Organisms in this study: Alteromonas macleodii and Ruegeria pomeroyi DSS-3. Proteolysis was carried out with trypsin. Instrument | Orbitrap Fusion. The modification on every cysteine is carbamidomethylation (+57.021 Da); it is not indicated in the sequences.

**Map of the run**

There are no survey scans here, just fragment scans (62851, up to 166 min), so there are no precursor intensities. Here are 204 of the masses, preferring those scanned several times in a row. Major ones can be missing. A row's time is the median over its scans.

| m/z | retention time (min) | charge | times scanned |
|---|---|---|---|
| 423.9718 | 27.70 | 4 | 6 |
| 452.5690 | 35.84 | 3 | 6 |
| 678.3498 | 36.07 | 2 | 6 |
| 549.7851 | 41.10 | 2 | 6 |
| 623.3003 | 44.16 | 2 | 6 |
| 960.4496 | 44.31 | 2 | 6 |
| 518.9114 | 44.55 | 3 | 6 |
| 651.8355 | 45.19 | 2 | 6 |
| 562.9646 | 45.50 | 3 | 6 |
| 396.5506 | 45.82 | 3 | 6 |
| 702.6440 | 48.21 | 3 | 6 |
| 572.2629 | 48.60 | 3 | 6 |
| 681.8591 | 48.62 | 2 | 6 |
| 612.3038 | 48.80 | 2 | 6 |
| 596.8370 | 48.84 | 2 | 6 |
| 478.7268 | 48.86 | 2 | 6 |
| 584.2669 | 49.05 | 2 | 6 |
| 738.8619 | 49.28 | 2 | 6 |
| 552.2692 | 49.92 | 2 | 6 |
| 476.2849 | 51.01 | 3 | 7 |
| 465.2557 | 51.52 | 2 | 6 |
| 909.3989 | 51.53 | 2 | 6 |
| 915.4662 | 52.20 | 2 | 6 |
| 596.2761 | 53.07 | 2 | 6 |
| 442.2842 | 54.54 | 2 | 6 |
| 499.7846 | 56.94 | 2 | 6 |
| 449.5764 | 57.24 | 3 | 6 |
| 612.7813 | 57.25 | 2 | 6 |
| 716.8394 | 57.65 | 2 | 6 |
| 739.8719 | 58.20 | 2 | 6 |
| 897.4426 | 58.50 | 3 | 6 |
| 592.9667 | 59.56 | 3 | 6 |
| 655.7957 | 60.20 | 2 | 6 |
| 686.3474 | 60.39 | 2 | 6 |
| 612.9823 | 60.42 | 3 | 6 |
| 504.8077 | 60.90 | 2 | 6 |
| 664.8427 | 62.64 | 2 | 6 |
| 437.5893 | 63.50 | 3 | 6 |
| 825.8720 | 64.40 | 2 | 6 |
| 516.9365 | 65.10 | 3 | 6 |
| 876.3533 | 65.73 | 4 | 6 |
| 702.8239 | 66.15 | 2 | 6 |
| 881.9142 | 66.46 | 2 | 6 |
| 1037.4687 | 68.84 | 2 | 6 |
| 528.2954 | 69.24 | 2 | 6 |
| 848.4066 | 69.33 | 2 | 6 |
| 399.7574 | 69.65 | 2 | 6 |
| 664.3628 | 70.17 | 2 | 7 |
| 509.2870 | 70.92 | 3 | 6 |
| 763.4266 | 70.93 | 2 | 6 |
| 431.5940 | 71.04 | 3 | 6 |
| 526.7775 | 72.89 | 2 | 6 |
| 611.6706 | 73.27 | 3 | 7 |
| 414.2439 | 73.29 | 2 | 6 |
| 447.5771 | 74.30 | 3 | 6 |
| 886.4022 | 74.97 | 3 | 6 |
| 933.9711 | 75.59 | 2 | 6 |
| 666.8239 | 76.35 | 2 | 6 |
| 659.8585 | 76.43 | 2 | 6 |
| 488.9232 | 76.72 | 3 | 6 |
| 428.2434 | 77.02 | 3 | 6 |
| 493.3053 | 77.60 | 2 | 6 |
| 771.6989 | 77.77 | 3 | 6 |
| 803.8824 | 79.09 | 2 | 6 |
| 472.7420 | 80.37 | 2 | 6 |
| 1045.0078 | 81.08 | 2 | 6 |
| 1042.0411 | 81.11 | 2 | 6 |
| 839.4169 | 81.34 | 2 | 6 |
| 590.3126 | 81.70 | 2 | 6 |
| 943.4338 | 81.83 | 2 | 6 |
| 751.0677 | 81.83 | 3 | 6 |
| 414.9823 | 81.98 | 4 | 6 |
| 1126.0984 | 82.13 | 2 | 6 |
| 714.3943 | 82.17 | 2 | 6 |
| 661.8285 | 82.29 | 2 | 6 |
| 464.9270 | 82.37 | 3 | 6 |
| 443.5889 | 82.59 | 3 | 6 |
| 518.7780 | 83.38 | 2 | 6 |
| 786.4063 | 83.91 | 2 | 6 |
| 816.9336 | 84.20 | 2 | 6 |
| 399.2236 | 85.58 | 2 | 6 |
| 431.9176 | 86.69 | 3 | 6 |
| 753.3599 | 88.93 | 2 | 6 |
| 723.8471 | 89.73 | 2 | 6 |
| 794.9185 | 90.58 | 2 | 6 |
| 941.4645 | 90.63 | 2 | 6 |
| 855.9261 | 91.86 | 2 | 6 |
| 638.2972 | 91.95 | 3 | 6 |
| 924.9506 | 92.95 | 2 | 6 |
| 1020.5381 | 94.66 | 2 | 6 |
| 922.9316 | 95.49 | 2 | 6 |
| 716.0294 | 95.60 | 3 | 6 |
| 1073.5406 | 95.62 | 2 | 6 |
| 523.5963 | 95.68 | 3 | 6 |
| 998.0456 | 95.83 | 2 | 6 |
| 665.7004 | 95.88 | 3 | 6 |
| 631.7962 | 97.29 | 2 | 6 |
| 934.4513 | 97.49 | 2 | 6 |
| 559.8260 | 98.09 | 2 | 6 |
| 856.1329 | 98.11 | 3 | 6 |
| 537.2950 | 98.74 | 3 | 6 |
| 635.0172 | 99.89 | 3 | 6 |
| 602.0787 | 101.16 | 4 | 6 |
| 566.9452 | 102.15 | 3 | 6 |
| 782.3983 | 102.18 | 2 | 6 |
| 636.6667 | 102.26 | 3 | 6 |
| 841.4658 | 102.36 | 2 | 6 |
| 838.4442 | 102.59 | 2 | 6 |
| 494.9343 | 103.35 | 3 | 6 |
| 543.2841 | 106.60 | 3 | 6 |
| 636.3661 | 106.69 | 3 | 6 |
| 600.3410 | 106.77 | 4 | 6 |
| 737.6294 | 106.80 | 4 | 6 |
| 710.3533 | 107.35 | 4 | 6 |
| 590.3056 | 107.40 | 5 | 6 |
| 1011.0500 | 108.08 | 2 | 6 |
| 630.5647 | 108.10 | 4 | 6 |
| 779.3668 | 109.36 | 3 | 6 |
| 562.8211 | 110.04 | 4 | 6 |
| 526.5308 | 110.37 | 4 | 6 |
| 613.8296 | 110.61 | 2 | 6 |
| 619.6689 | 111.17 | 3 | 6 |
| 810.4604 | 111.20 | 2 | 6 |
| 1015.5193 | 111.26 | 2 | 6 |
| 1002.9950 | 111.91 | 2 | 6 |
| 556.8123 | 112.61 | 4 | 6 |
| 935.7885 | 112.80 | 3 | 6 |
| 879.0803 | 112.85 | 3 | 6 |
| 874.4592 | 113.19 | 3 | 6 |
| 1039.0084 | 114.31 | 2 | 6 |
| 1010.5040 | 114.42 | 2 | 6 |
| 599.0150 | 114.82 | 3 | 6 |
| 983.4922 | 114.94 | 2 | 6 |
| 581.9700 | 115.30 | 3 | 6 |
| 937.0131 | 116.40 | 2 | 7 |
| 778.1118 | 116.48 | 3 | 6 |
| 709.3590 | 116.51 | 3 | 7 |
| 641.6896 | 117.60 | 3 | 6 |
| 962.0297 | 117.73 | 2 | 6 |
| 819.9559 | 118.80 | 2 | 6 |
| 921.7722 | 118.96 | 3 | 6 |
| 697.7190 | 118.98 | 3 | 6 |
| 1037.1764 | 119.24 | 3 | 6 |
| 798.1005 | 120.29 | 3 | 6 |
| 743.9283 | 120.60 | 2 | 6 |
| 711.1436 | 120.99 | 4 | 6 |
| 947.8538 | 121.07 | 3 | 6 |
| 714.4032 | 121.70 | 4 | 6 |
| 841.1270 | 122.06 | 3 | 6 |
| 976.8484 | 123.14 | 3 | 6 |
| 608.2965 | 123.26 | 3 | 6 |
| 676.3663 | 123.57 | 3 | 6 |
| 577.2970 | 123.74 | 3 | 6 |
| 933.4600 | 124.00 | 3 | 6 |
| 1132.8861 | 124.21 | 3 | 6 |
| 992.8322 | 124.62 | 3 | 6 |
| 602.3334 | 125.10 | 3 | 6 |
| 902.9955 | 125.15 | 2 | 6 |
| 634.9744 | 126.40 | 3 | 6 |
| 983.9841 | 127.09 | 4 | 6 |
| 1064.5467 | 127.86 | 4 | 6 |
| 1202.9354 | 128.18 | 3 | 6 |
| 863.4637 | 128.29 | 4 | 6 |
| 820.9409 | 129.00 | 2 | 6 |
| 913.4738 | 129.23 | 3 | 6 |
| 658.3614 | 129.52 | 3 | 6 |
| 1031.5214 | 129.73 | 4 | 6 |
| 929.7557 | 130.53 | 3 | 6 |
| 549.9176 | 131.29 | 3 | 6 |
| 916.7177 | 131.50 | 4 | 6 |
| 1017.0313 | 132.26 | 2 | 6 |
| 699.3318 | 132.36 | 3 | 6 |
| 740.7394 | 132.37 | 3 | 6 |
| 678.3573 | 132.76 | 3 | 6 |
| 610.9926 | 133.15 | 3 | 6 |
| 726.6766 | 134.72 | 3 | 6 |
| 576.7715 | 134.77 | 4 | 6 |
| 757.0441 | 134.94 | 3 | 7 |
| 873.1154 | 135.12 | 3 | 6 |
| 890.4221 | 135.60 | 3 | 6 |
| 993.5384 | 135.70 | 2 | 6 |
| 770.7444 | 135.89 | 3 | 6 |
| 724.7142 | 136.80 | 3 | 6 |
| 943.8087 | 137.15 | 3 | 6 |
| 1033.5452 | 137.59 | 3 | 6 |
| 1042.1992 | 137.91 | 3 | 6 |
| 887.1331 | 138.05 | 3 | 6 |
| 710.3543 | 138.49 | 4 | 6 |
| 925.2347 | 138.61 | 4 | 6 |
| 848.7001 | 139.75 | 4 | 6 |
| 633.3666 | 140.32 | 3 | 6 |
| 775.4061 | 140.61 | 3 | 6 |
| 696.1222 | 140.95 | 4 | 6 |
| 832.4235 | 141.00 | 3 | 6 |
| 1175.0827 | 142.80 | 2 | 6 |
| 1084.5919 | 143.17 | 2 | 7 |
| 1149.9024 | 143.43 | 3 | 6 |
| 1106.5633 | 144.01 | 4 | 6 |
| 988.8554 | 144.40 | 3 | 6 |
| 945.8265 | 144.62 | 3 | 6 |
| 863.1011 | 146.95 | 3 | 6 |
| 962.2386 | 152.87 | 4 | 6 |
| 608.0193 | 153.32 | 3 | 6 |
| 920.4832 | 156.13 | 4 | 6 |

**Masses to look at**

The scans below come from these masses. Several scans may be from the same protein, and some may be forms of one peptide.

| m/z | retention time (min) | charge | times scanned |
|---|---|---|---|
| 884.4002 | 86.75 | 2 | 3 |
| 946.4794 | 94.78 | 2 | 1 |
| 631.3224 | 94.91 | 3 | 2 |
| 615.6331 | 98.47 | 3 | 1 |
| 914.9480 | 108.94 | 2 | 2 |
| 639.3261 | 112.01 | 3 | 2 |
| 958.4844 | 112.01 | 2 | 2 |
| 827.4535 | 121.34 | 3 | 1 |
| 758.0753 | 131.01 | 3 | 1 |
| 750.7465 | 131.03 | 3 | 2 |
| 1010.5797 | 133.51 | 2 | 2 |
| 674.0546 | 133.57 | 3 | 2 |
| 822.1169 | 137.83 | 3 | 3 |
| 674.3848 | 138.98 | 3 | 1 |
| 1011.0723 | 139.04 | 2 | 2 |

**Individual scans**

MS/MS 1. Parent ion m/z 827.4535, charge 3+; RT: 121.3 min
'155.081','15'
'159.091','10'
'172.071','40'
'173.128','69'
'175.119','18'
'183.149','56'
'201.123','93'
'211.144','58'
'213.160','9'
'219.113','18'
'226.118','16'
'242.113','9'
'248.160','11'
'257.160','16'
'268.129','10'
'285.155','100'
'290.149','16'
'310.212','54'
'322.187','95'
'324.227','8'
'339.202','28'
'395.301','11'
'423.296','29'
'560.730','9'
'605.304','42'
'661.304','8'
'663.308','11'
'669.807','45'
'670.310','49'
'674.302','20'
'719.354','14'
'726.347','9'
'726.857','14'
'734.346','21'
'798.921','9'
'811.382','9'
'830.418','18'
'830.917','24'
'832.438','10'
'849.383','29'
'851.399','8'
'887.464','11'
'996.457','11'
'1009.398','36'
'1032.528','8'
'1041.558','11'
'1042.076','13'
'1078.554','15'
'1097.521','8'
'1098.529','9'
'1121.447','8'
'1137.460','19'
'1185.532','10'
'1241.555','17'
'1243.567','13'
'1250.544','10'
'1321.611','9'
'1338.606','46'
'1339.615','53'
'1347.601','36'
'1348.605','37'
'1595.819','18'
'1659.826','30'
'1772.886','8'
Putative IDs: {"NGILPIVLPQEQVDILM[+15.9949]KDAEK picked at isotope +1": "weak, 55%", "NGILPIVLPQEQVDLLM[+15.9949]KDAEK picked at isotope +1": "very weak, 30%", "other": "very weak, 15%"}
From: 3-isopropylmalate dehydratase small subunit (leuD, Q5LX07)
Peak annotations (top candidate):
'155.081','15' ?
'159.091','10' ?
'172.071','40' b2
'173.128','69' ?
'175.119','18' ?
'183.149','56' ?
'201.123','93' ?
'211.144','58' ?
'213.160','9' ?
'219.113','18' ?
'226.118','16' ?
'242.113','9' ?
'248.160','11' ?
'257.160','16' a3
'268.129','10' b3-17
'285.155','100' b3
'290.149','16' ?
'310.212','54' ?
'322.187','95' ?
'324.227','8' ?
'339.202','28' ?
'395.301','11' ?
'423.296','29' ?
'560.730','9' ?
'605.304','42' ?
'661.304','8' ?
'663.308','11' ?
'669.807','45' ?
'670.310','49' ?
'674.302','20' ?
'719.354','14' ?
'726.347','9' ?
'726.857','14' ?
'734.346','21' ?
'798.921','9' ?
'811.382','9' ?
'830.418','18' y14(2+)
'830.917','24' y14(2+)+i
'832.438','10' ?
'849.383','29' ?
'851.399','8' ?
'887.464','11' ?
'996.457','11' ?
'1009.398','36' ?
'1032.528','8' ?
'1041.558','11' y18(2+)
'1042.076','13' ?
'1078.554','15' y9
'1097.521','8' ?
'1098.529','9' ?
'1121.447','8' ?
'1137.460','19' ?
'1185.532','10' ?
'1241.555','17' ?
'1243.567','13' ?
'1250.544','10' ?
'1321.611','9' ?
'1338.606','46' ?
'1339.615','53' ?
'1347.601','36' ?
'1348.605','37' ?
'1595.819','18' y14-64
'1659.826','30' y14
'1772.886','8' ?

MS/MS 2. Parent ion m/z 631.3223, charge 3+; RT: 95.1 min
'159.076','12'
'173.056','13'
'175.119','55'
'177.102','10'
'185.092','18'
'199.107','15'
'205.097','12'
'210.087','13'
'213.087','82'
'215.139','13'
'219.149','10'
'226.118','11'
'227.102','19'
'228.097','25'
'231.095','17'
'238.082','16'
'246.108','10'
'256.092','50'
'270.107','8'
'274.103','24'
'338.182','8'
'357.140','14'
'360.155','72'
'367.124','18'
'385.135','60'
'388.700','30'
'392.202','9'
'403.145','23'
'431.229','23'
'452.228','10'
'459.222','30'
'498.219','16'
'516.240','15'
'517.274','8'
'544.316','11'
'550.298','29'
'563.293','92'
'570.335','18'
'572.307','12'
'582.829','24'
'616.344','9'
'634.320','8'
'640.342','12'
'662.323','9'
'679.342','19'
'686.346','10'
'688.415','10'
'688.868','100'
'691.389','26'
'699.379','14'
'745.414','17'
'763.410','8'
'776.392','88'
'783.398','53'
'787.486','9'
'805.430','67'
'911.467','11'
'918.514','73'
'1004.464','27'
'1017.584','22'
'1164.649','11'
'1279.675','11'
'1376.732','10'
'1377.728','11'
Putative IDs: {"DGTEIPDFVLNKPQYR": "very strong, 99%"}
From: 3-isopropylmalate dehydratase small subunit (leuD, Q5LX07)
Peak annotations:
'159.076','12' internal GT
'173.056','13' b2
'175.119','55' y1
'177.102','10' ?
'185.092','18' internal PD-28
'199.107','15' ?
'205.097','12' ?
'210.087','13' ?
'213.087','82' internal PD
'215.139','13' ?
'219.149','10' ?
'226.118','11' internal PQ
'227.102','19' ?
'228.097','25' ?
'231.095','17' internal TE
'238.082','16' ?
'246.108','10' a3
'256.092','50' b3-18
'270.107','8' ?
'274.103','24' b3
'338.182','8' y2
'357.140','14' ?
'360.155','72' internal PDF
'367.124','18' ?
'385.135','60' b4-18
'388.700','30' ?
'392.202','9' ?
'403.145','23' b4
'431.229','23' ?
'452.228','10' ?
'459.222','30' internal PDFV
'498.219','16' b5-18
'516.240','15' ?
'517.274','8' internal KPQY
'544.316','11' ?
'550.298','29' ?
'563.293','92' y4
'570.335','18' ?
'572.307','12' internal PDFVL
'582.829','24' y9(2+)
'616.344','9' ?
'634.320','8' ?
'640.342','12' y10(2+)
'662.323','9' ?
'679.342','19' ?
'686.346','10' internal PDFVLN
'688.415','10' ?
'688.868','100' y11(2+)
'691.389','26' y5
'699.379','14' ?
'745.414','17' y12(2+)
'763.410','8' ?
'776.392','88' ?
'783.398','53' ?
'787.486','9' ?
'805.430','67' y6
'911.467','11' ?
'918.514','73' y7
'1004.464','27' ?
'1017.584','22' y8
'1164.649','11' y9
'1279.675','11' y10
'1376.732','10' y11
'1377.728','11' y11+i

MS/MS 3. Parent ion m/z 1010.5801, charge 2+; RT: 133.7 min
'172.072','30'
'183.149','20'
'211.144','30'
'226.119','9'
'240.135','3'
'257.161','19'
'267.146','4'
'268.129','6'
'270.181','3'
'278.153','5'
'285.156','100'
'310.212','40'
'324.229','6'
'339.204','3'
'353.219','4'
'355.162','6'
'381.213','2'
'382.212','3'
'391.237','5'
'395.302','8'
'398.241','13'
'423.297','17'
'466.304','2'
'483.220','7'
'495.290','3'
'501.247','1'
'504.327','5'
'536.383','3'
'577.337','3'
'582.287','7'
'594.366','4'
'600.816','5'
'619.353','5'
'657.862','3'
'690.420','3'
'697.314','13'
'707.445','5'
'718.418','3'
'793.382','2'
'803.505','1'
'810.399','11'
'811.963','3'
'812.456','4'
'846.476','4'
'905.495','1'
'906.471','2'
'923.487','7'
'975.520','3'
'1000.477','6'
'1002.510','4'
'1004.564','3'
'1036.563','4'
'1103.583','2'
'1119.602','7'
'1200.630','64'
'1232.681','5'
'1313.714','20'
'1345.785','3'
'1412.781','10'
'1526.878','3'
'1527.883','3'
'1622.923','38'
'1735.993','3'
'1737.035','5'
Putative IDs: {"NGILPIVLPQEQVDILMK": "moderate, 65%", "NGILPIVLPQEQVDLLMK": "very weak, 35%"}
From: 3-isopropylmalate dehydratase small subunit (leuD, Q5LX07)
Peak annotations (top candidate):
'172.072','30' b2
'183.149','20' internal LP-28
'211.144','30' internal LP
'226.119','9' internal PQ
'240.135','3' ?
'257.161','19' a3
'267.146','4' b3-18
'268.129','6' b3-17
'270.181','3' ?
'278.153','5' y2
'285.156','100' b3
'310.212','40' internal PIV
'324.229','6' internal ILP
'339.204','3' internal LPQ
'353.219','4' ?
'355.162','6' internal PQE
'381.213','2' b4-17
'382.212','3' ?
'391.237','5' y3
'395.302','8' ?
'398.241','13' b4
'423.297','17' internal LPIV
'466.304','2' ?
'483.220','7' internal PQEQ
'495.290','3' b5
'501.247','1' ?
'504.327','5' y4
'536.383','3' ?
'577.337','3' ?
'582.287','7' internal PQEQV
'594.366','4' ?
'600.816','5' y10(2+)
'619.353','5' y5
'657.862','3' ?
'690.420','3' b7-17
'697.314','13' internal PQEQVD
'707.445','5' b7
'718.418','3' y6
'793.382','2' ?
'803.505','1' b8-17
'810.399','11' ?
'811.963','3' y14(2+)
'812.456','4' ?
'846.476','4' y7
'905.495','1' ?
'906.471','2' ?
'923.487','7' ?
'975.520','3' y8
'1000.477','6' ?
'1002.510','4' ?
'1004.564','3' ?
'1036.563','4' ?
'1103.583','2' y9
'1119.602','7' ?
'1200.630','64' y10
'1232.681','5' ?
'1313.714','20' y11
'1345.785','3' ?
'1412.781','10' y12
'1526.878','3' ?
'1527.883','3' ?
'1622.923','38' y14
'1735.993','3' y15
'1737.035','5' ?

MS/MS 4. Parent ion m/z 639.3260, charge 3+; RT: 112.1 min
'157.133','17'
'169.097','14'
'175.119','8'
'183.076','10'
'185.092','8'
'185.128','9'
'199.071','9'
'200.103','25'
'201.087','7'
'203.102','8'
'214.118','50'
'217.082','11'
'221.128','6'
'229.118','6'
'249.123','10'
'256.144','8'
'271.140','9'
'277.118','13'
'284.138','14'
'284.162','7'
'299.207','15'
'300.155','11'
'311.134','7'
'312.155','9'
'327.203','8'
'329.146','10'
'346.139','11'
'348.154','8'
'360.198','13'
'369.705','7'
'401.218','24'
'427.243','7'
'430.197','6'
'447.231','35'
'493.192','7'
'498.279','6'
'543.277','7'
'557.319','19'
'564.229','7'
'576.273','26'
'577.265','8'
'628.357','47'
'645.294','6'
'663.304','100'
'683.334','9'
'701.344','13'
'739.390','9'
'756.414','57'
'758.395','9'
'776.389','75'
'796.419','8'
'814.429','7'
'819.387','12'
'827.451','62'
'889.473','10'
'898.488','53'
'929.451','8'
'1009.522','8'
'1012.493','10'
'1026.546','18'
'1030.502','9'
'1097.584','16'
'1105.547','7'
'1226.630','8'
Putative IDs: {"AAAIDTFEAQAAQARPWV": "very strong, 99%"}
From: 3-isopropylmalate dehydratase small subunit (leuD, Q5LX07)
Peak annotations:
'157.133','17' ?
'169.097','14' ?
'175.119','8' ?
'183.076','10' ?
'185.092','8' ?
'185.128','9' ?
'199.071','9' ?
'200.103','25' ?
'201.087','7' ?
'203.102','8' ?
'214.118','50' b3
'217.082','11' ?
'221.128','6' ?
'229.118','6' ?
'249.123','10' ?
'256.144','8' ?
'271.140','9' internal AQA
'277.118','13' ?
'284.138','14' ?
'284.162','7' ?
'299.207','15' a4
'300.155','11' internal AID
'311.134','7' internal EAQ-18
'312.155','9' ?
'327.203','8' b4
'329.146','10' internal EAQ
'346.139','11' ?
'348.154','8' internal FEA
'360.198','13' ?
'369.705','7' ?
'401.218','24' y3
'427.243','7' internal AQAR
'430.197','6' ?
'447.231','35' ?
'493.192','7' internal DTFE
'498.279','6' ?
'543.277','7' b6
'557.319','19' y4
'564.229','7' ?
'576.273','26' ?
'577.265','8' ?
'628.357','47' y5
'645.294','6' ?
'663.304','100' ?
'683.334','9' ?
'701.344','13' ?
'739.390','9' y6-17
'756.414','57' y6
'758.395','9' ?
'776.389','75' ?
'796.419','8' ?
'814.429','7' ?
'819.387','12' b8
'827.451','62' y7
'889.473','10' ?
'898.488','53' y8
'929.451','8' ?
'1009.522','8' y9-17
'1012.493','10' ?
'1026.546','18' y9
'1030.502','9' ?
'1097.584','16' y10
'1105.547','7' ?
'1226.630','8' y11

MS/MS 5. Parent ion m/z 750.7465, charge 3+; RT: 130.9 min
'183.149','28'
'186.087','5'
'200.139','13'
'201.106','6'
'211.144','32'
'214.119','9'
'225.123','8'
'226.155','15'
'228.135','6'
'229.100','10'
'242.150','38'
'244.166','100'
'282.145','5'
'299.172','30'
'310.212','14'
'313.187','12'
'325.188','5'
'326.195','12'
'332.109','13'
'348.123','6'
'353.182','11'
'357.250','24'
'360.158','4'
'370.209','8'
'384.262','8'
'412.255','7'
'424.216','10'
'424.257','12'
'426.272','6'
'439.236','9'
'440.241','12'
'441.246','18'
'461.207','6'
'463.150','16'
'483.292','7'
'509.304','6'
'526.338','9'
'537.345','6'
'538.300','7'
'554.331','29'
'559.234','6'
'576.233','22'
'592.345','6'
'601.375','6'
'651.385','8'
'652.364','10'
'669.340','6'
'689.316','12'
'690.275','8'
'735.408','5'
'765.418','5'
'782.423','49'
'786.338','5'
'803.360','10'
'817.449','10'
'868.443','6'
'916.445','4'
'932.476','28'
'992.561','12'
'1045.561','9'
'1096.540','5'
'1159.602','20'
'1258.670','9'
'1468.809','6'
Putative IDs: {"IQGIAAPMPLVNIDTDMIIPK": "very strong, 99%"}
From: 3-isopropylmalate dehydratase small subunit (leuD, Q5LX07)
Peak annotations:
'183.149','28' internal PL-28
'186.087','5' internal QG
'200.139','13' internal NI-28
'201.106','6' internal PM-28
'211.144','32' internal PL
'214.119','9' internal VN
'225.123','8' b2-17
'226.155','15' y2-18
'228.135','6' internal NI
'229.100','10' internal PM
'242.150','38' b2
'244.166','100' y2
'282.145','5' b3-17
'299.172','30' b3
'310.212','14' internal PLV
'313.187','12' internal GIAA
'325.188','5' ?
'326.195','12' ?
'332.109','13' internal DTD
'348.123','6' internal TDM
'353.182','11' ?
'357.250','24' y3
'360.158','4' internal DMI
'370.209','8' internal QGIA
'384.262','8' a4
'412.255','7' b4
'424.216','10' ?
'424.257','12' internal PLVN
'426.272','6' ?
'439.236','9' internal PMPL
'440.241','12' ?
'441.246','18' ?
'461.207','6' internal TDMI
'463.150','16' internal DTDM
'483.292','7' b5
'509.304','6' ?
'526.338','9' a6
'537.345','6' ?
'538.300','7' ?
'554.331','29' b6
'559.234','6' ?
'576.233','22' ?
'592.345','6' ?
'601.375','6' y5
'651.385','8' b7
'652.364','10' internal PLVNID
'669.340','6' ?
'689.316','12' ?
'690.275','8' ?
'735.408','5' ?
'765.418','5' ?
'782.423','49' b8
'786.338','5' ?
'803.360','10' ?
'817.449','10' y7
'868.443','6' ?
'916.445','4' ?
'932.476','28' y8
'992.561','12' b10
'1045.561','9' y9
'1096.540','5' ?
'1159.602','20' y10
'1258.670','9' y11
'1468.809','6' y13

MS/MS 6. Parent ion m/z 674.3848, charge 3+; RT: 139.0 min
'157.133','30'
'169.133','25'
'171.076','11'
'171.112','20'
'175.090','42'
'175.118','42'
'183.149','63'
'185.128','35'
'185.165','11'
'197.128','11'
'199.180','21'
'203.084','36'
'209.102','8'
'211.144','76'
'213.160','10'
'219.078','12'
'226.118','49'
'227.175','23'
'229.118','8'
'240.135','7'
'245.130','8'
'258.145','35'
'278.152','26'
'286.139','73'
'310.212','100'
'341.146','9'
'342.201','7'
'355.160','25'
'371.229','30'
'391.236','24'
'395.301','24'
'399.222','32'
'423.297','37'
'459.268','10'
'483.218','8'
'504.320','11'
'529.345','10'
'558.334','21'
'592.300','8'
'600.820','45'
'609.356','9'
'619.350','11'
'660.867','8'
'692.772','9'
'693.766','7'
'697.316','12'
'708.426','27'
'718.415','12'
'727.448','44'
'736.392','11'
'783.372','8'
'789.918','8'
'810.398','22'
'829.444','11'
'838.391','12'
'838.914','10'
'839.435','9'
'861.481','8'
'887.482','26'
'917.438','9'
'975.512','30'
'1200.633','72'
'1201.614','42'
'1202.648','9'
Putative IDs: {"N[+0.9840]GILPIVLPQEQVDILMK": "moderate, 65%", "N[+0.9840]GILPIVLPQEQVDLLMK": "very weak, 35%"}
From: 3-isopropylmalate dehydratase small subunit (leuD, Q5LX07)
Peak annotations (top candidate):
'157.133','30' ?
'169.133','25' ?
'171.076','11' ?
'171.112','20' ?
'175.090','42' ?
'175.118','42' ?
'183.149','63' ?
'185.128','35' ?
'185.165','11' ?
'197.128','11' ?
'199.180','21' ?
'203.084','36' ?
'209.102','8' ?
'211.144','76' ?
'213.160','10' ?
'219.078','12' ?
'226.118','49' ?
'227.175','23' ?
'229.118','8' ?
'240.135','7' ?
'245.130','8' ?
'258.145','35' a3
'278.152','26' y2
'286.139','73' b3
'310.212','100' internal PIV
'341.146','9' ?
'342.201','7' internal DIL
'355.160','25' internal PQE
'371.229','30' a4
'391.236','24' y3
'395.301','24' ?
'399.222','32' b4
'423.297','37' internal LPIV
'459.268','10' ?
'483.218','8' internal PQEQ
'504.320','11' y4
'529.345','10' ?
'558.334','21' ?
'592.300','8' y10-17(2+)
'600.820','45' y10(2+)
'609.356','9' b6
'619.350','11' y5
'660.867','8' ?
'692.772','9' ?
'693.766','7' ?
'697.316','12' internal PQEQVD
'708.426','27' b7
'718.415','12' y6
'727.448','44' ?
'736.392','11' ?
'783.372','8' ?
'789.918','8' ?
'810.398','22' ?
'829.444','11' y7-17
'838.391','12' ?
'838.914','10' ?
'839.435','9' ?
'861.481','8' ?
'887.482','26' ?
'917.438','9' ?
'975.512','30' y8
'1200.633','72' y10
'1201.614','42' ?
'1202.648','9' ?

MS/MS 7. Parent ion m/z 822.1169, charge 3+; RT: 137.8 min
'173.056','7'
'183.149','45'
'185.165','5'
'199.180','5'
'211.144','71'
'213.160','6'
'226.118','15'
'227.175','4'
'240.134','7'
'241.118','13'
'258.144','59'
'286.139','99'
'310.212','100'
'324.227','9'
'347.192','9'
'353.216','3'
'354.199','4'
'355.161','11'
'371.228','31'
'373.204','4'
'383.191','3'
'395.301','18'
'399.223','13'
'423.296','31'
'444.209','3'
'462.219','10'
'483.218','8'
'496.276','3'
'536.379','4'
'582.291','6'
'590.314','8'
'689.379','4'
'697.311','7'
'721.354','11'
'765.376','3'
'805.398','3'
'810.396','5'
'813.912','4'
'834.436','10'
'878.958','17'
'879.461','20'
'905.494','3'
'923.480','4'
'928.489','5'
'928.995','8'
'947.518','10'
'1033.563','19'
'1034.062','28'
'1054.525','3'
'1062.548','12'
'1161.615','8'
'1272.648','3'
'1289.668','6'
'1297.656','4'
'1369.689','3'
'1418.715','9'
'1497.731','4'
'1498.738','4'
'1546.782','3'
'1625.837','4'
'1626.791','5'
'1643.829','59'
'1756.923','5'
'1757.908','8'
Putative IDs: {"N[+0.9840]GILPIVLPQEQVDILMKDAEK": "weak, 60%", "N[+0.9840]GILPIVLPQEQVDLLMKDAEK": "very weak, 35%"}
From: 3-isopropylmalate dehydratase small subunit (leuD, Q5LX07)
Peak annotations (top candidate):
'173.056','7' b2
'183.149','45' internal LP-28
'185.165','5' internal IV-28
'199.180','5' internal IL-28
'211.144','71' internal LP
'213.160','6' internal IV
'226.118','15' internal PQ
'227.175','4' internal IL
'240.134','7' ?
'241.118','13' ?
'258.144','59' a3
'286.139','99' b3
'310.212','100' internal PIV
'324.227','9' internal ILP
'347.192','9' y3
'353.216','3' ?
'354.199','4' ?
'355.161','11' internal PQE
'371.228','31' a4
'373.204','4' ?
'383.191','3' ?
'395.301','18' ?
'399.223','13' b4
'423.296','31' internal LPIV
'444.209','3' y4-18
'462.219','10' y4
'483.218','8' internal PQEQ
'496.276','3' b5
'536.379','4' ?
'582.291','6' internal PQEQV
'590.314','8' y5
'689.379','4' ?
'697.311','7' internal PQEQVD
'721.354','11' y6
'765.376','3' y13-17(2+)
'805.398','3' ?
'810.396','5' ?
'813.912','4' ?
'834.436','10' y7
'878.958','17' y15(2+)
'879.461','20' y15(2+)+i
'905.494','3' ?
'923.480','4' ?
'928.489','5' y16(2+)
'928.995','8' y16(2+)+i
'947.518','10' y8
'1033.563','19' y18(2+)
'1034.062','28' y18(2+)+i
'1054.525','3' ?
'1062.548','12' y9
'1161.615','8' y10
'1272.648','3' y11-17
'1289.668','6' y11
'1297.656','4' ?
'1369.689','3' ?
'1418.715','9' y12
'1497.731','4' ?
'1498.738','4' ?
'1546.782','3' y13
'1625.837','4' ?
'1626.791','5' y14-17
'1643.829','59' y14
'1756.923','5' y15
'1757.908','8' ?

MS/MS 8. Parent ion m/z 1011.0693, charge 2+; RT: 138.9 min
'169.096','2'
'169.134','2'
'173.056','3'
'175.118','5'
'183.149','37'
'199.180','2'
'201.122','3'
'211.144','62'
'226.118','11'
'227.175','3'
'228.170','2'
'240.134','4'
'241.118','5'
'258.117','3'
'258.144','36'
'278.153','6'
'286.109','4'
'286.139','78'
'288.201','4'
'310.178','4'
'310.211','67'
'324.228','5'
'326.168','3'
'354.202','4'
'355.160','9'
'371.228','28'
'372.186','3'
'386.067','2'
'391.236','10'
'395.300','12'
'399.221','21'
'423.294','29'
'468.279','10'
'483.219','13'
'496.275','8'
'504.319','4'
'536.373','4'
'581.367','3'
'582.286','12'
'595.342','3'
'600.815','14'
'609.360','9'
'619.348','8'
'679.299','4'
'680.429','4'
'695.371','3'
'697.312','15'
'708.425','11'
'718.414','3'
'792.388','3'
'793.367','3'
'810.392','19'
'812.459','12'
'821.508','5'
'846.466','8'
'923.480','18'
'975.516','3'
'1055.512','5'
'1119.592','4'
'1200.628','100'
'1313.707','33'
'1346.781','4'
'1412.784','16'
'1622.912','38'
Putative IDs: {"N[+0.9840]GILPIVLPQEQVDILMK": "moderate, 65%", "N[+0.9840]GILPIVLPQEQVDLLMK": "very weak, 35%"}
From: 3-isopropylmalate dehydratase small subunit (leuD, Q5LX07)
Peak annotations (top candidate):
'169.096','2' ?
'169.134','2' ?
'173.056','3' b2
'175.118','5' ?
'183.149','37' internal LP-28
'199.180','2' internal IL-28
'201.122','3' ?
'211.144','62' internal LP
'226.118','11' internal PQ
'227.175','3' internal IL
'228.170','2' ?
'240.134','4' ?
'241.118','5' ?
'258.117','3' ?
'258.144','36' a3
'278.153','6' y2
'286.109','4' ?
'286.139','78' b3
'288.201','4' ?
'310.178','4' ?
'310.211','67' internal PIV
'324.228','5' internal ILP
'326.168','3' ?
'354.202','4' ?
'355.160','9' internal PQE
'371.228','28' a4
'372.186','3' ?
'386.067','2' ?
'391.236','10' y3
'395.300','12' ?
'399.221','21' b4
'423.294','29' internal LPIV
'468.279','10' a5
'483.219','13' internal PQEQ
'496.275','8' b5
'504.319','4' y4
'536.373','4' ?
'581.367','3' a6
'582.286','12' internal PQEQV
'595.342','3' ?
'600.815','14' y10(2+)
'609.360','9' b6
'619.348','8' y5
'679.299','4' ?
'680.429','4' a7
'695.371','3' ?
'697.312','15' internal PQEQVD
'708.425','11' b7
'718.414','3' y6
'792.388','3' ?
'793.367','3' ?
'810.392','19' ?
'812.459','12' ?
'821.508','5' b8
'846.466','8' y7
'923.480','18' ?
'975.516','3' y8
'1055.512','5' ?
'1119.592','4' ?
'1200.628','100' y10
'1313.707','33' y11
'1346.781','4' ?
'1412.784','16' y12
'1622.912','38' y14

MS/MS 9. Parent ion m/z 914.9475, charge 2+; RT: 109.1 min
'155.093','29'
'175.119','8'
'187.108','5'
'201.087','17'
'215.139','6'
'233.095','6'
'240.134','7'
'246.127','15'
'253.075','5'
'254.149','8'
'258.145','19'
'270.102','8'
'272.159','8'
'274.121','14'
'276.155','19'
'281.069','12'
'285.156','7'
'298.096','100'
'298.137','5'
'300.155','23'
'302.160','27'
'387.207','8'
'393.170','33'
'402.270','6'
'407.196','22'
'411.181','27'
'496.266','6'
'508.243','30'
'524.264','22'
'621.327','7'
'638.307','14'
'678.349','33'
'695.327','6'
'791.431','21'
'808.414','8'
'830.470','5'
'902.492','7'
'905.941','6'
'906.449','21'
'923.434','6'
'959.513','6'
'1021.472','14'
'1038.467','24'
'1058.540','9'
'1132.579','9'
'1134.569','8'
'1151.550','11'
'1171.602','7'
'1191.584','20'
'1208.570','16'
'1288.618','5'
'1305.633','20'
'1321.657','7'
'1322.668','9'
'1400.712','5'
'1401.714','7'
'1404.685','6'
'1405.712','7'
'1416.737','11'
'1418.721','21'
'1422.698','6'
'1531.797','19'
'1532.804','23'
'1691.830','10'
Putative IDs: {"HCLLNGLDDIGLTMEK": "very strong, 99%"}
From: 3-isopropylmalate dehydratase small subunit (leuD, Q5LX07)
Peak annotations:
'155.093','29' ?
'175.119','8' ?
'187.108','5' ?
'201.087','17' ?
'215.139','6' internal LT
'233.095','6' internal TM
'240.134','7' ?
'246.127','15' internal CL-28
'253.075','5' ?
'254.149','8' internal GLT-18
'258.145','19' y2-18
'270.102','8' a2
'272.159','8' internal GLT
'274.121','14' internal CL
'276.155','19' y2
'281.069','12' ?
'285.156','7' internal LNG
'298.096','100' b2
'298.137','5' ?
'300.155','23' ?
'302.160','27' ?
'387.207','8' internal CLL
'393.170','33' b3-18
'402.270','6' ?
'407.196','22' y3
'411.181','27' b3
'496.266','6' a4
'508.243','30' y4
'524.264','22' b4
'621.327','7' y5
'638.307','14' b5
'678.349','33' y6
'695.327','6' b6
'791.431','21' y7
'808.414','8' b7
'830.470','5' ?
'902.492','7' ?
'905.941','6' prec-18(2+)
'906.449','21' ?
'923.434','6' b8
'959.513','6' ?
'1021.472','14' ?
'1038.467','24' b9
'1058.540','9' ?
'1132.579','9' ?
'1134.569','8' y10
'1151.550','11' b10
'1171.602','7' ?
'1191.584','20' y11
'1208.570','16' b11
'1288.618','5' y12-17
'1305.633','20' y12
'1321.657','7' b12
'1322.668','9' b12+i
'1400.712','5' y13-18
'1401.714','7' y13-18+i
'1404.685','6' b13-18
'1405.712','7' ?
'1416.737','11' ?
'1418.721','21' y13
'1422.698','6' b13
'1531.797','19' y14
'1532.804','23' y14+i
'1691.830','10' y15
Likely co-fragmented peptide: AEVIGNLTEGQTVDGVVK/2 at m/z 914.98, with b2 201.087, b3 300.155, y4 402.270, y9 902.492, y11 1132.579, y14 1416.737

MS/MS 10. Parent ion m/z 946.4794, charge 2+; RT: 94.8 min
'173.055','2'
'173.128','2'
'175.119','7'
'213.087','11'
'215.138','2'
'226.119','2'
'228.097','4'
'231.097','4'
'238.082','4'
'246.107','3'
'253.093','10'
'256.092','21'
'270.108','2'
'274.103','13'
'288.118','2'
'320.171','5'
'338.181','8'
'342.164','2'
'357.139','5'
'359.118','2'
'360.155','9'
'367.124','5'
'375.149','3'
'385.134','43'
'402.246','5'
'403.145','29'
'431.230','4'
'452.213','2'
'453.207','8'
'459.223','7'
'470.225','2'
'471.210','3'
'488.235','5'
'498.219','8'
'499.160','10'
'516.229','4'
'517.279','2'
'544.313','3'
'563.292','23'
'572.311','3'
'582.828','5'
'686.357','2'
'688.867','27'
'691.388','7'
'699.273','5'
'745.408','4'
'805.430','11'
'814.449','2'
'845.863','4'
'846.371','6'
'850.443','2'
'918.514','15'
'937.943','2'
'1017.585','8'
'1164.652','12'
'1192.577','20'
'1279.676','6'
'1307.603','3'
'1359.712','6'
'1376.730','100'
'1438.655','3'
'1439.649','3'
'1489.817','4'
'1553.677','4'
The same neutral mass as scan 2, in a different charge state and at about the same time. Recurring here: that scan's y7, y8, y9, y9(2+), y10, y11, y11(2+) and y12(2+).
Putative IDs: {"DGTEIPDFVLNKPQYR": "very strong, 99%"}
From: 3-isopropylmalate dehydratase small subunit (leuD, Q5LX07)
Peak annotations:
'173.055','2' b2
'173.128','2' ?
'175.119','7' y1
'213.087','11' internal PD
'215.138','2' ?
'226.119','2' internal PQ
'228.097','4' ?
'231.097','4' internal TE
'238.082','4' ?
'246.107','3' a3
'253.093','10' ?
'256.092','21' b3-18
'270.108','2' internal GTE-18
'274.103','13' b3
'288.118','2' internal GTE
'320.171','5' y2-18
'338.181','8' y2
'342.164','2' ?
'357.139','5' ?
'359.118','2' ?
'360.155','9' internal PDF
'367.124','5' ?
'375.149','3' a4
'385.134','43' b4-18
'402.246','5' ?
'403.145','29' b4
'431.230','4' ?
'452.213','2' ?
'453.207','8' ?
'459.223','7' internal PDFV
'470.225','2' ?
'471.210','3' ?
'488.235','5' a5
'498.219','8' b5-18
'499.160','10' ?
'516.229','4' b5
'517.279','2' internal KPQY
'544.313','3' ?
'563.292','23' y4
'572.311','3' internal PDFVL
'582.828','5' y9(2+)
'686.357','2' ?
'688.867','27' y11(2+)
'691.388','7' y5
'699.273','5' ?
'745.408','4' y12(2+)
'805.430','11' y6
'814.449','2' ?
'845.863','4' ?
'846.371','6' ?
'850.443','2' ?
'918.514','15' y7
'937.943','2' ?
'1017.585','8' y8
'1164.652','12' y9
'1192.577','20' ?
'1279.676','6' y10
'1307.603','3' ?
'1359.712','6' y11-17
'1376.730','100' y11
'1438.655','3' ?
'1439.649','3' ?
'1489.817','4' y12
'1553.677','4' ?
Likely co-fragmented peptide: SIHDMDPNMSFVDLNR/2 at m/z 945.93, with y3 402.246, b4 453.207, b6 699.273, y7 850.443, y10 1192.577, y11 1307.603, y13 1553.677

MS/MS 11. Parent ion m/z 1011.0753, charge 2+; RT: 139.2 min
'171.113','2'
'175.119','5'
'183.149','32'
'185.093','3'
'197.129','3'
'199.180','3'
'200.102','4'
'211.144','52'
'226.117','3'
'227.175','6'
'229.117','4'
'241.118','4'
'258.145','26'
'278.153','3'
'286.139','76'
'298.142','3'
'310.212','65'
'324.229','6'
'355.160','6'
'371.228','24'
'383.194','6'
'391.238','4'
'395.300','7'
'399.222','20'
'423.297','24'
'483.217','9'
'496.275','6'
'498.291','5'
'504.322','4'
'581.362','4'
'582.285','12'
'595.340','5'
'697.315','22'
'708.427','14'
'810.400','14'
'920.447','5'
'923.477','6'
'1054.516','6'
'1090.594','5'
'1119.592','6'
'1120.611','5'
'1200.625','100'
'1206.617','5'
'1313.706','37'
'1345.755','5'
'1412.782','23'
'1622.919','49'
Putative IDs: {"N[+0.9840]GILPIVLPQEQVDILMK": "weak, 60%", "N[+0.9840]GILPIVLPQEQVDLLMK": "very weak, 30%"}
From: 3-isopropylmalate dehydratase small subunit (leuD, Q5LX07)
Peak annotations (top candidate):
'171.113','2' internal GI
'175.119','5' ?
'183.149','32' internal LP-28
'185.093','3' ?
'197.129','3' ?
'199.180','3' internal IL-28
'200.102','4' ?
'211.144','52' internal LP
'226.117','3' internal PQ
'227.175','6' internal IL
'229.117','4' internal DI
'241.118','4' ?
'258.145','26' a3
'278.153','3' y2
'286.139','76' b3
'298.142','3' ?
'310.212','65' internal PIV
'324.229','6' internal ILP
'355.160','6' internal PQE
'371.228','24' a4
'383.194','6' ?
'391.238','4' y3
'395.300','7' ?
'399.222','20' b4
'423.297','24' internal LPIV
'483.217','9' internal PQEQ
'496.275','6' b5
'498.291','5' ?
'504.322','4' y4
'581.362','4' ?
'582.285','12' internal PQEQV
'595.340','5' ?
'697.315','22' internal PQEQVD
'708.427','14' b7
'810.400','14' ?
'920.447','5' ?
'923.477','6' ?
'1054.516','6' ?
'1090.594','5' ?
'1119.592','6' ?
'1120.611','5' ?
'1200.625','100' y10
'1206.617','5' ?
'1313.706','37' y11
'1345.755','5' ?
'1412.782','23' y12
'1622.919','49' y14

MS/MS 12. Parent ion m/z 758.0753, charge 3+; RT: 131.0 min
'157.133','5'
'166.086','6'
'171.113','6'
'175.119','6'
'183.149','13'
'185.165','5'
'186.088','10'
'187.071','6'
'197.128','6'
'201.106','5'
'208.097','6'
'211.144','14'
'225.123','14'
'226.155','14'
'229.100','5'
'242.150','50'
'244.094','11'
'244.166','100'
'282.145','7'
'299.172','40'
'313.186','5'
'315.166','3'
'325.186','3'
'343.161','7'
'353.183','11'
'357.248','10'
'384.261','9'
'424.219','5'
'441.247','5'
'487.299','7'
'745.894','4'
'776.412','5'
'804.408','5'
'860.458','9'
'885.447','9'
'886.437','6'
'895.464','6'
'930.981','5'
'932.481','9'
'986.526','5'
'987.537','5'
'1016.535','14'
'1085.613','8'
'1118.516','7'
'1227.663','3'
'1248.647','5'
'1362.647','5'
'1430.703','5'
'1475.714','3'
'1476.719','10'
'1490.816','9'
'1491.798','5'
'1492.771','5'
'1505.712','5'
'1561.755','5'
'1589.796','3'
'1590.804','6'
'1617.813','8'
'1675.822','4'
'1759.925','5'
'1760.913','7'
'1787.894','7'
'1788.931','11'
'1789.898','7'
Putative IDs: none found

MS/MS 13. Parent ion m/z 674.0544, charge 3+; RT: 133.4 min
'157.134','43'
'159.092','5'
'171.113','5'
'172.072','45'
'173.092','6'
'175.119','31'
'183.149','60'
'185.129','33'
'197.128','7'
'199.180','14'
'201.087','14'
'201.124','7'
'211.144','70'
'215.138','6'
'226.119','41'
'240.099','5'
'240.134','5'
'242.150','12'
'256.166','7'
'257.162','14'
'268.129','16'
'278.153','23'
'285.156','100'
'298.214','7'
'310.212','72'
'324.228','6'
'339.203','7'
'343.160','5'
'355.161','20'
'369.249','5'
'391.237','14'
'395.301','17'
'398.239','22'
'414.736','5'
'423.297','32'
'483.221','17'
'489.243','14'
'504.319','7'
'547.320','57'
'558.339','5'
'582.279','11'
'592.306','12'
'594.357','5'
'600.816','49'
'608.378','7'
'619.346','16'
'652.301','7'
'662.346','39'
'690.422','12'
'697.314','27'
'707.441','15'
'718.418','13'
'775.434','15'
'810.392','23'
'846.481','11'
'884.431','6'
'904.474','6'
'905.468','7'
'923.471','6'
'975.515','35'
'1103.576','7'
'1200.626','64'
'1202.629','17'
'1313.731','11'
Putative IDs: {"NGILPIVLPQEQVDILMK": "moderate, 65%", "NGILPIVLPQEQVDLLMK": "very weak, 35%"}
From: 3-isopropylmalate dehydratase small subunit (leuD, Q5LX07)
Peak annotations (top candidate):
'157.134','43' ?
'159.092','5' ?
'171.113','5' ?
'172.072','45' b2
'173.092','6' ?
'175.119','31' ?
'183.149','60' ?
'185.129','33' ?
'197.128','7' ?
'199.180','14' ?
'201.087','14' ?
'201.124','7' ?
'211.144','70' ?
'215.138','6' ?
'226.119','41' ?
'240.099','5' ?
'240.134','5' ?
'242.150','12' ?
'256.166','7' ?
'257.162','14' a3
'268.129','16' b3-17
'278.153','23' y2
'285.156','100' b3
'298.214','7' ?
'310.212','72' internal PIV
'324.228','6' internal ILP
'339.203','7' internal LPQ
'343.160','5' internal QVD
'355.161','20' internal PQE
'369.249','5' ?
'391.237','14' y3
'395.301','17' ?
'398.239','22' b4
'414.736','5' y7-18(2+)
'423.297','32' internal LPIV
'483.221','17' internal PQEQ
'489.243','14' ?
'504.319','7' y4
'547.320','57' ?
'558.339','5' ?
'582.279','11' ?
'592.306','12' y10-17(2+)
'594.357','5' ?
'600.816','49' y10(2+)
'608.378','7' b6
'619.346','16' y5
'652.301','7' ?
'662.346','39' ?
'690.422','12' b7-17
'697.314','27' internal PQEQVD
'707.441','15' b7
'718.418','13' y6
'775.434','15' ?
'810.392','23' ?
'846.481','11' y7
'884.431','6' ?
'904.474','6' ?
'905.468','7' ?
'923.471','6' ?
'975.515','35' y8
'1103.576','7' y9
'1200.626','64' y10
'1202.629','17' ?
'1313.731','11' y11

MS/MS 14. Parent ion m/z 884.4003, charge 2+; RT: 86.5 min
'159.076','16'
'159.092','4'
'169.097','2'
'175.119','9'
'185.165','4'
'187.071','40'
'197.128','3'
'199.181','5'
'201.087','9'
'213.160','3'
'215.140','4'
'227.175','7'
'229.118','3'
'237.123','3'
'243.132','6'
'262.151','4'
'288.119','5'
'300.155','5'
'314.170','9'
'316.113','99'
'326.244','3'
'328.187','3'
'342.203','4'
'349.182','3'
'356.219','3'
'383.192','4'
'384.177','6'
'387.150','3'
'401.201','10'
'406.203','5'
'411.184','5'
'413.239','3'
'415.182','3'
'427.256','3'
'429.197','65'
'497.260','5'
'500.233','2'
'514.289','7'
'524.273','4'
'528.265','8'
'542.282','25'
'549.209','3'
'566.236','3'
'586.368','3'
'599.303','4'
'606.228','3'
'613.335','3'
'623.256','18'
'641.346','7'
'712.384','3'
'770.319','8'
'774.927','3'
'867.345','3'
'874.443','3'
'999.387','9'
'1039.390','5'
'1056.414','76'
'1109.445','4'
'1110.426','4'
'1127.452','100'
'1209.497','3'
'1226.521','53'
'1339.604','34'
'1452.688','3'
Putative IDs: {"DAEILVAGDNFGCGSSR": "very strong, 99%"}
From: 3-isopropylmalate dehydratase small subunit (leuD, Q5LX07)
Peak annotations:
'159.076','16' a2
'159.092','4' ?
'169.097','2' ?
'175.119','9' y1
'185.165','4' internal LV-28
'187.071','40' b2
'197.128','3' ?
'199.181','5' internal IL-28
'201.087','9' internal AE
'213.160','3' internal LV
'215.140','4' internal EI-28
'227.175','7' internal IL
'229.118','3' ?
'237.123','3' ?
'243.132','6' internal EI
'262.151','4' y2
'288.119','5' a3
'300.155','5' ?
'314.170','9' internal AEI
'316.113','99' b3
'326.244','3' internal ILV
'328.187','3' ?
'342.203','4' ?
'349.182','3' y3
'356.219','3' internal EIL
'383.192','4' ?
'384.177','6' ?
'387.150','3' ?
'401.201','10' a4
'406.203','5' y4
'411.184','5' b4-18
'413.239','3' ?
'415.182','3' ?
'427.256','3' internal AEIL
'429.197','65' b4
'497.260','5' ?
'500.233','2' ?
'514.289','7' a5
'524.273','4' b5-18
'528.265','8' ?
'542.282','25' b5
'549.209','3' y5-17
'566.236','3' y5
'586.368','3' ?
'599.303','4' ?
'606.228','3' y6-17
'613.335','3' ?
'623.256','18' y6
'641.346','7' b6
'712.384','3' b7
'770.319','8' y7
'774.927','3' ?
'867.345','3' y8-17
'874.443','3' ?
'999.387','9' y9
'1039.390','5' y10-17
'1056.414','76' y10
'1109.445','4' y11-18
'1110.426','4' y11-17
'1127.452','100' y11
'1209.497','3' y12-17
'1226.521','53' y12
'1339.604','34' y13
'1452.688','3' y14

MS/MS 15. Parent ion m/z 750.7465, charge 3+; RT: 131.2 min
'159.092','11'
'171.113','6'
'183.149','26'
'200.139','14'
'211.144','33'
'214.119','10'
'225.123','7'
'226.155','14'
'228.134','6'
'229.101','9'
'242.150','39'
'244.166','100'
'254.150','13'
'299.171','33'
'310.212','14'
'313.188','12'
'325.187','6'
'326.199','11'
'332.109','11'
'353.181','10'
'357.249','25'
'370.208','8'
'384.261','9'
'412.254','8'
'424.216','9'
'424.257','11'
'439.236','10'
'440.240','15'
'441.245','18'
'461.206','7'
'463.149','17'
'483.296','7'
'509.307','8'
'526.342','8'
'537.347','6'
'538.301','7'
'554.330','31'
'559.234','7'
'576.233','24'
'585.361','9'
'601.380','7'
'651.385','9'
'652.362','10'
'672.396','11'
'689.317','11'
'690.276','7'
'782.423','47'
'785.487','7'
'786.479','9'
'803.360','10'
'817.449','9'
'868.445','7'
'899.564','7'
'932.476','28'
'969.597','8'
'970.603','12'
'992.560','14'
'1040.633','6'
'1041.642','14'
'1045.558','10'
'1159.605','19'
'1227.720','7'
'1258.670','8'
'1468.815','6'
The same precursor as scan 5 and at about the same time. Recurring here: scan 5's y3, y5, y7, y8, y9, y10, y11 and y13.
Putative IDs: {"IQGIAAPMPLVNIDTDMIIPK": "very strong, 99%"}
From: 3-isopropylmalate dehydratase small subunit (leuD, Q5LX07)
Peak annotations:
'159.092','11' ?
'171.113','6' internal GI
'183.149','26' internal PL-28
'200.139','14' internal NI-28
'211.144','33' internal PL
'214.119','10' internal VN
'225.123','7' b2-17
'226.155','14' y2-18
'228.134','6' internal NI
'229.101','9' internal PM
'242.150','39' b2
'244.166','100' y2
'254.150','13' ?
'299.171','33' b3
'310.212','14' internal PLV
'313.188','12' internal GIAA
'325.187','6' ?
'326.199','11' ?
'332.109','11' internal DTD
'353.181','10' ?
'357.249','25' y3
'370.208','8' internal QGIA
'384.261','9' a4
'412.254','8' b4
'424.216','9' ?
'424.257','11' internal PLVN
'439.236','10' internal PMPL
'440.240','15' ?
'441.245','18' ?
'461.206','7' internal TDMI
'463.149','17' internal DTDM
'483.296','7' b5
'509.307','8' ?
'526.342','8' ?
'537.347','6' ?
'538.301','7' ?
'554.330','31' b6
'559.234','7' ?
'576.233','24' ?
'585.361','9' ?
'601.380','7' y5
'651.385','9' b7
'652.362','10' internal PLVNID
'672.396','11' ?
'689.317','11' ?
'690.276','7' ?
'782.423','47' b8
'785.487','7' ?
'786.479','9' ?
'803.360','10' ?
'817.449','9' y7
'868.445','7' ?
'899.564','7' ?
'932.476','28' y8
'969.597','8' ?
'970.603','12' ?
'992.560','14' b10
'1040.633','6' ?
'1041.642','14' ?
'1045.558','10' y9
'1159.605','19' y10
'1227.720','7' ?
'1258.670','8' y11
'1468.815','6' y13

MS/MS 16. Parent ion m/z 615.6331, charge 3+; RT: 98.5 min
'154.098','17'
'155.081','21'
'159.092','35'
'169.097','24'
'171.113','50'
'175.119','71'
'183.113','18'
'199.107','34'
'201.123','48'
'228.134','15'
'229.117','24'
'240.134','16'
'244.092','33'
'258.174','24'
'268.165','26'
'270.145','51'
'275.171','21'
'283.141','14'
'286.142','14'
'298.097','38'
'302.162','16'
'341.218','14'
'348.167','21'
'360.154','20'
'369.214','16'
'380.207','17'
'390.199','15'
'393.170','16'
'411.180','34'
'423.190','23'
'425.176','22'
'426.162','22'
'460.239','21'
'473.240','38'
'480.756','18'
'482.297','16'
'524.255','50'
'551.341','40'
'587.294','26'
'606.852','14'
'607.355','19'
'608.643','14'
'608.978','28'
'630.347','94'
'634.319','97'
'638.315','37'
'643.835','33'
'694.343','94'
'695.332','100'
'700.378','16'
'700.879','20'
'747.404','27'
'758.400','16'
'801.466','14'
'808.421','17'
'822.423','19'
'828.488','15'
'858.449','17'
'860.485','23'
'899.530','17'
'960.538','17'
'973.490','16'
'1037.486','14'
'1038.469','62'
Relative to scan 9, this peptide measures about 16.00 Da heavier. Shared peaks include that scan's b2, b3, b4, b5, b6, b7 and b9. Shifted by that mass: that scan's y3 to 423.190, y6 to 694.343.
Putative IDs: {"HCLLNGLDDIGLTM[+15.9949]EK": "very strong, 99%"}
From: 3-isopropylmalate dehydratase small subunit (leuD, Q5LX07)
Peak annotations:
'154.098','17' ?
'155.081','21' ?
'159.092','35' ?
'169.097','24' ?
'171.113','50' ?
'175.119','71' ?
'183.113','18' ?
'199.107','34' ?
'201.123','48' ?
'228.134','15' ?
'229.117','24' ?
'240.134','16' ?
'244.092','33' ?
'258.174','24' ?
'268.165','26' ?
'270.145','51' ?
'275.171','21' ?
'283.141','14' ?
'286.142','14' internal GLD
'298.097','38' b2
'302.162','16' ?
'341.218','14' internal LLN
'348.167','21' b6(2+)
'360.154','20' ?
'369.214','16' ?
'380.207','17' ?
'390.199','15' ?
'393.170','16' b3-18
'411.180','34' b3
'423.190','23' y3
'425.176','22' ?
'426.162','22' ?
'460.239','21' y4-64
'473.240','38' ?
'480.756','18' ?
'482.297','16' ?
'524.255','50' b4
'551.341','40' ?
'587.294','26' ?
'606.852','14' ?
'607.355','19' ?
'608.643','14' ?
'608.978','28' ?
'630.347','94' y6-64
'634.319','97' ?
'638.315','37' b5
'643.835','33' ?
'694.343','94' y6
'695.332','100' b6
'700.378','16' ?
'700.879','20' ?
'747.404','27' ?
'758.400','16' ?
'801.466','14' ?
'808.421','17' b7
'822.423','19' ?
'828.488','15' ?
'858.449','17' ?
'860.485','23' ?
'899.530','17' ?
'960.538','17' ?
'973.490','16' y9-64
'1037.486','14' y9
'1038.469','62' b9

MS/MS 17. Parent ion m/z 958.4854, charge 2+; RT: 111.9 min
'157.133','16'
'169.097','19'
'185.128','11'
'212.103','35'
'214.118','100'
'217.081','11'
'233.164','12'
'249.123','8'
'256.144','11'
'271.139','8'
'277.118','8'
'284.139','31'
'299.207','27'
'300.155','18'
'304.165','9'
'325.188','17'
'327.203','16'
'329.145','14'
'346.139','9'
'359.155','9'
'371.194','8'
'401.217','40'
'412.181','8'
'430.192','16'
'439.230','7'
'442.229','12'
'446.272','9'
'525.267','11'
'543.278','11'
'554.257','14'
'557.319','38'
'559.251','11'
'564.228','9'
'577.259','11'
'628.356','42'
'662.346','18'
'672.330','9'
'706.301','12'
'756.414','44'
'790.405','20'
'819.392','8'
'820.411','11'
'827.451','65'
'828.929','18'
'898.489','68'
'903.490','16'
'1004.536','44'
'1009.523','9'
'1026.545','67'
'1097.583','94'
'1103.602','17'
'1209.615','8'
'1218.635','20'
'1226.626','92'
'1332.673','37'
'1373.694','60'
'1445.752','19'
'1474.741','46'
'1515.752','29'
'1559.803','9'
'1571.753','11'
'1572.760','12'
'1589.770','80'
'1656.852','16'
The same neutral mass as scan 4, at another charge and at about the same time. The peaks in common include scan 4's y4, y5, y6, y7, y8, y9, y10 and y11.
Putative IDs: {"AAAIDTFEAQAAQARPWV": "very strong, 99%"}
From: 3-isopropylmalate dehydratase small subunit (leuD, Q5LX07)
Peak annotations:
'157.133','16' internal AI-28
'169.097','19' ?
'185.128','11' internal AI
'212.103','35' ?
'214.118','100' b3
'217.081','11' internal DT
'233.164','12' ?
'249.123','8' internal TF
'256.144','11' internal PW-28
'271.139','8' internal AQA
'277.118','8' internal FE
'284.139','31' internal PW
'299.207','27' a4
'300.155','18' internal AID
'304.165','9' y2
'325.188','17' ?
'327.203','16' b4
'329.145','14' internal EAQ
'346.139','9' ?
'359.155','9' ?
'371.194','8' internal AAID
'401.217','40' y3
'412.181','8' ?
'430.192','16' ?
'439.230','7' ?
'442.229','12' b5
'446.272','9' ?
'525.267','11' b6-18
'543.278','11' b6
'554.257','14' ?
'557.319','38' y4
'559.251','11' ?
'564.228','9' ?
'577.259','11' ?
'628.356','42' y5
'662.346','18' ?
'672.330','9' b7-18
'706.301','12' ?
'756.414','44' y6
'790.405','20' ?
'819.392','8' b8
'820.411','11' ?
'827.451','65' y7
'828.929','18' ?
'898.489','68' y8
'903.490','16' ?
'1004.536','44' ?
'1009.523','9' y9-17
'1026.545','67' y9
'1097.583','94' y10
'1103.602','17' ?
'1209.615','8' ?
'1218.635','20' ?
'1226.626','92' y11
'1332.673','37' ?
'1373.694','60' y12
'1445.752','19' ?
'1474.741','46' y13
'1515.752','29' b15
'1559.803','9' ?
'1571.753','11' y14-18
'1572.760','12' y14-18+i
'1589.770','80' y14
'1656.852','16' ?
Likely co-fragmented peptide: FLPNLNDVTLQSETLGR/2 at m/z 959.01, with y4 446.272, y6 662.346, y7 790.405, y8 903.490, y9 1004.536, y10 1103.602, y11 1218.635, y12 1332.673, y13 1445.752, y14 1559.803, y15 1656.852

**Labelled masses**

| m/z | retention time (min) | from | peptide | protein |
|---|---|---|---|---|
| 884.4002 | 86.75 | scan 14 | DAEILVAGDNFGCGSSR | leuD |
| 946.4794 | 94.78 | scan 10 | DGTEIPDFVLNKPQYR | leuD |
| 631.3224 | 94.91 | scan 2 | DGTEIPDFVLNKPQYR | leuD |
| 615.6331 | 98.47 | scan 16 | HCLLNGLDDIGLTM[+15.9949]EK | leuD |
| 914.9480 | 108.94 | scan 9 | HCLLNGLDDIGLTMEK | leuD |
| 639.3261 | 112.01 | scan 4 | AAAIDTFEAQAAQARPWV | leuD |
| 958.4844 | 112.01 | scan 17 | AAAIDTFEAQAAQARPWV | leuD |
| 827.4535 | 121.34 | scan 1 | NGILPIVLPQEQVDILM[+15.9949]KDAEK picked at isotope +1 (I or L uncertain) | leuD |
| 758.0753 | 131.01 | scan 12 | not assigned | - |
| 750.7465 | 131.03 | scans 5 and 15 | IQGIAAPMPLVNIDTDMIIPK | leuD |
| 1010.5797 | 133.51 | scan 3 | NGILPIVLPQEQVDILMK (I or L uncertain) | leuD |
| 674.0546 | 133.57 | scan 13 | NGILPIVLPQEQVDILMK (I or L uncertain) | leuD |
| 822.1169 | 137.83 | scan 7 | N[+0.9840]GILPIVLPQEQVDILMKDAEK (I or L uncertain) | leuD |
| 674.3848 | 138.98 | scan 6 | N[+0.9840]GILPIVLPQEQVDILMK (I or L uncertain) | leuD |
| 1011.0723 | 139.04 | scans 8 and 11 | N[+0.9840]GILPIVLPQEQVDILMK (I or L uncertain) | leuD |

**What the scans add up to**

- Scans 1, 2, 3, 4, 5, 6, 7, 8, 9, 10, 11, 13, 14, 15, 16 and 17: 7 peptides of 3-isopropylmalate dehydratase small subunit (leuD, Q5LX07). These scans cover residues 7-27, 51-83, 114-135 and 168-201 of its 201 residues.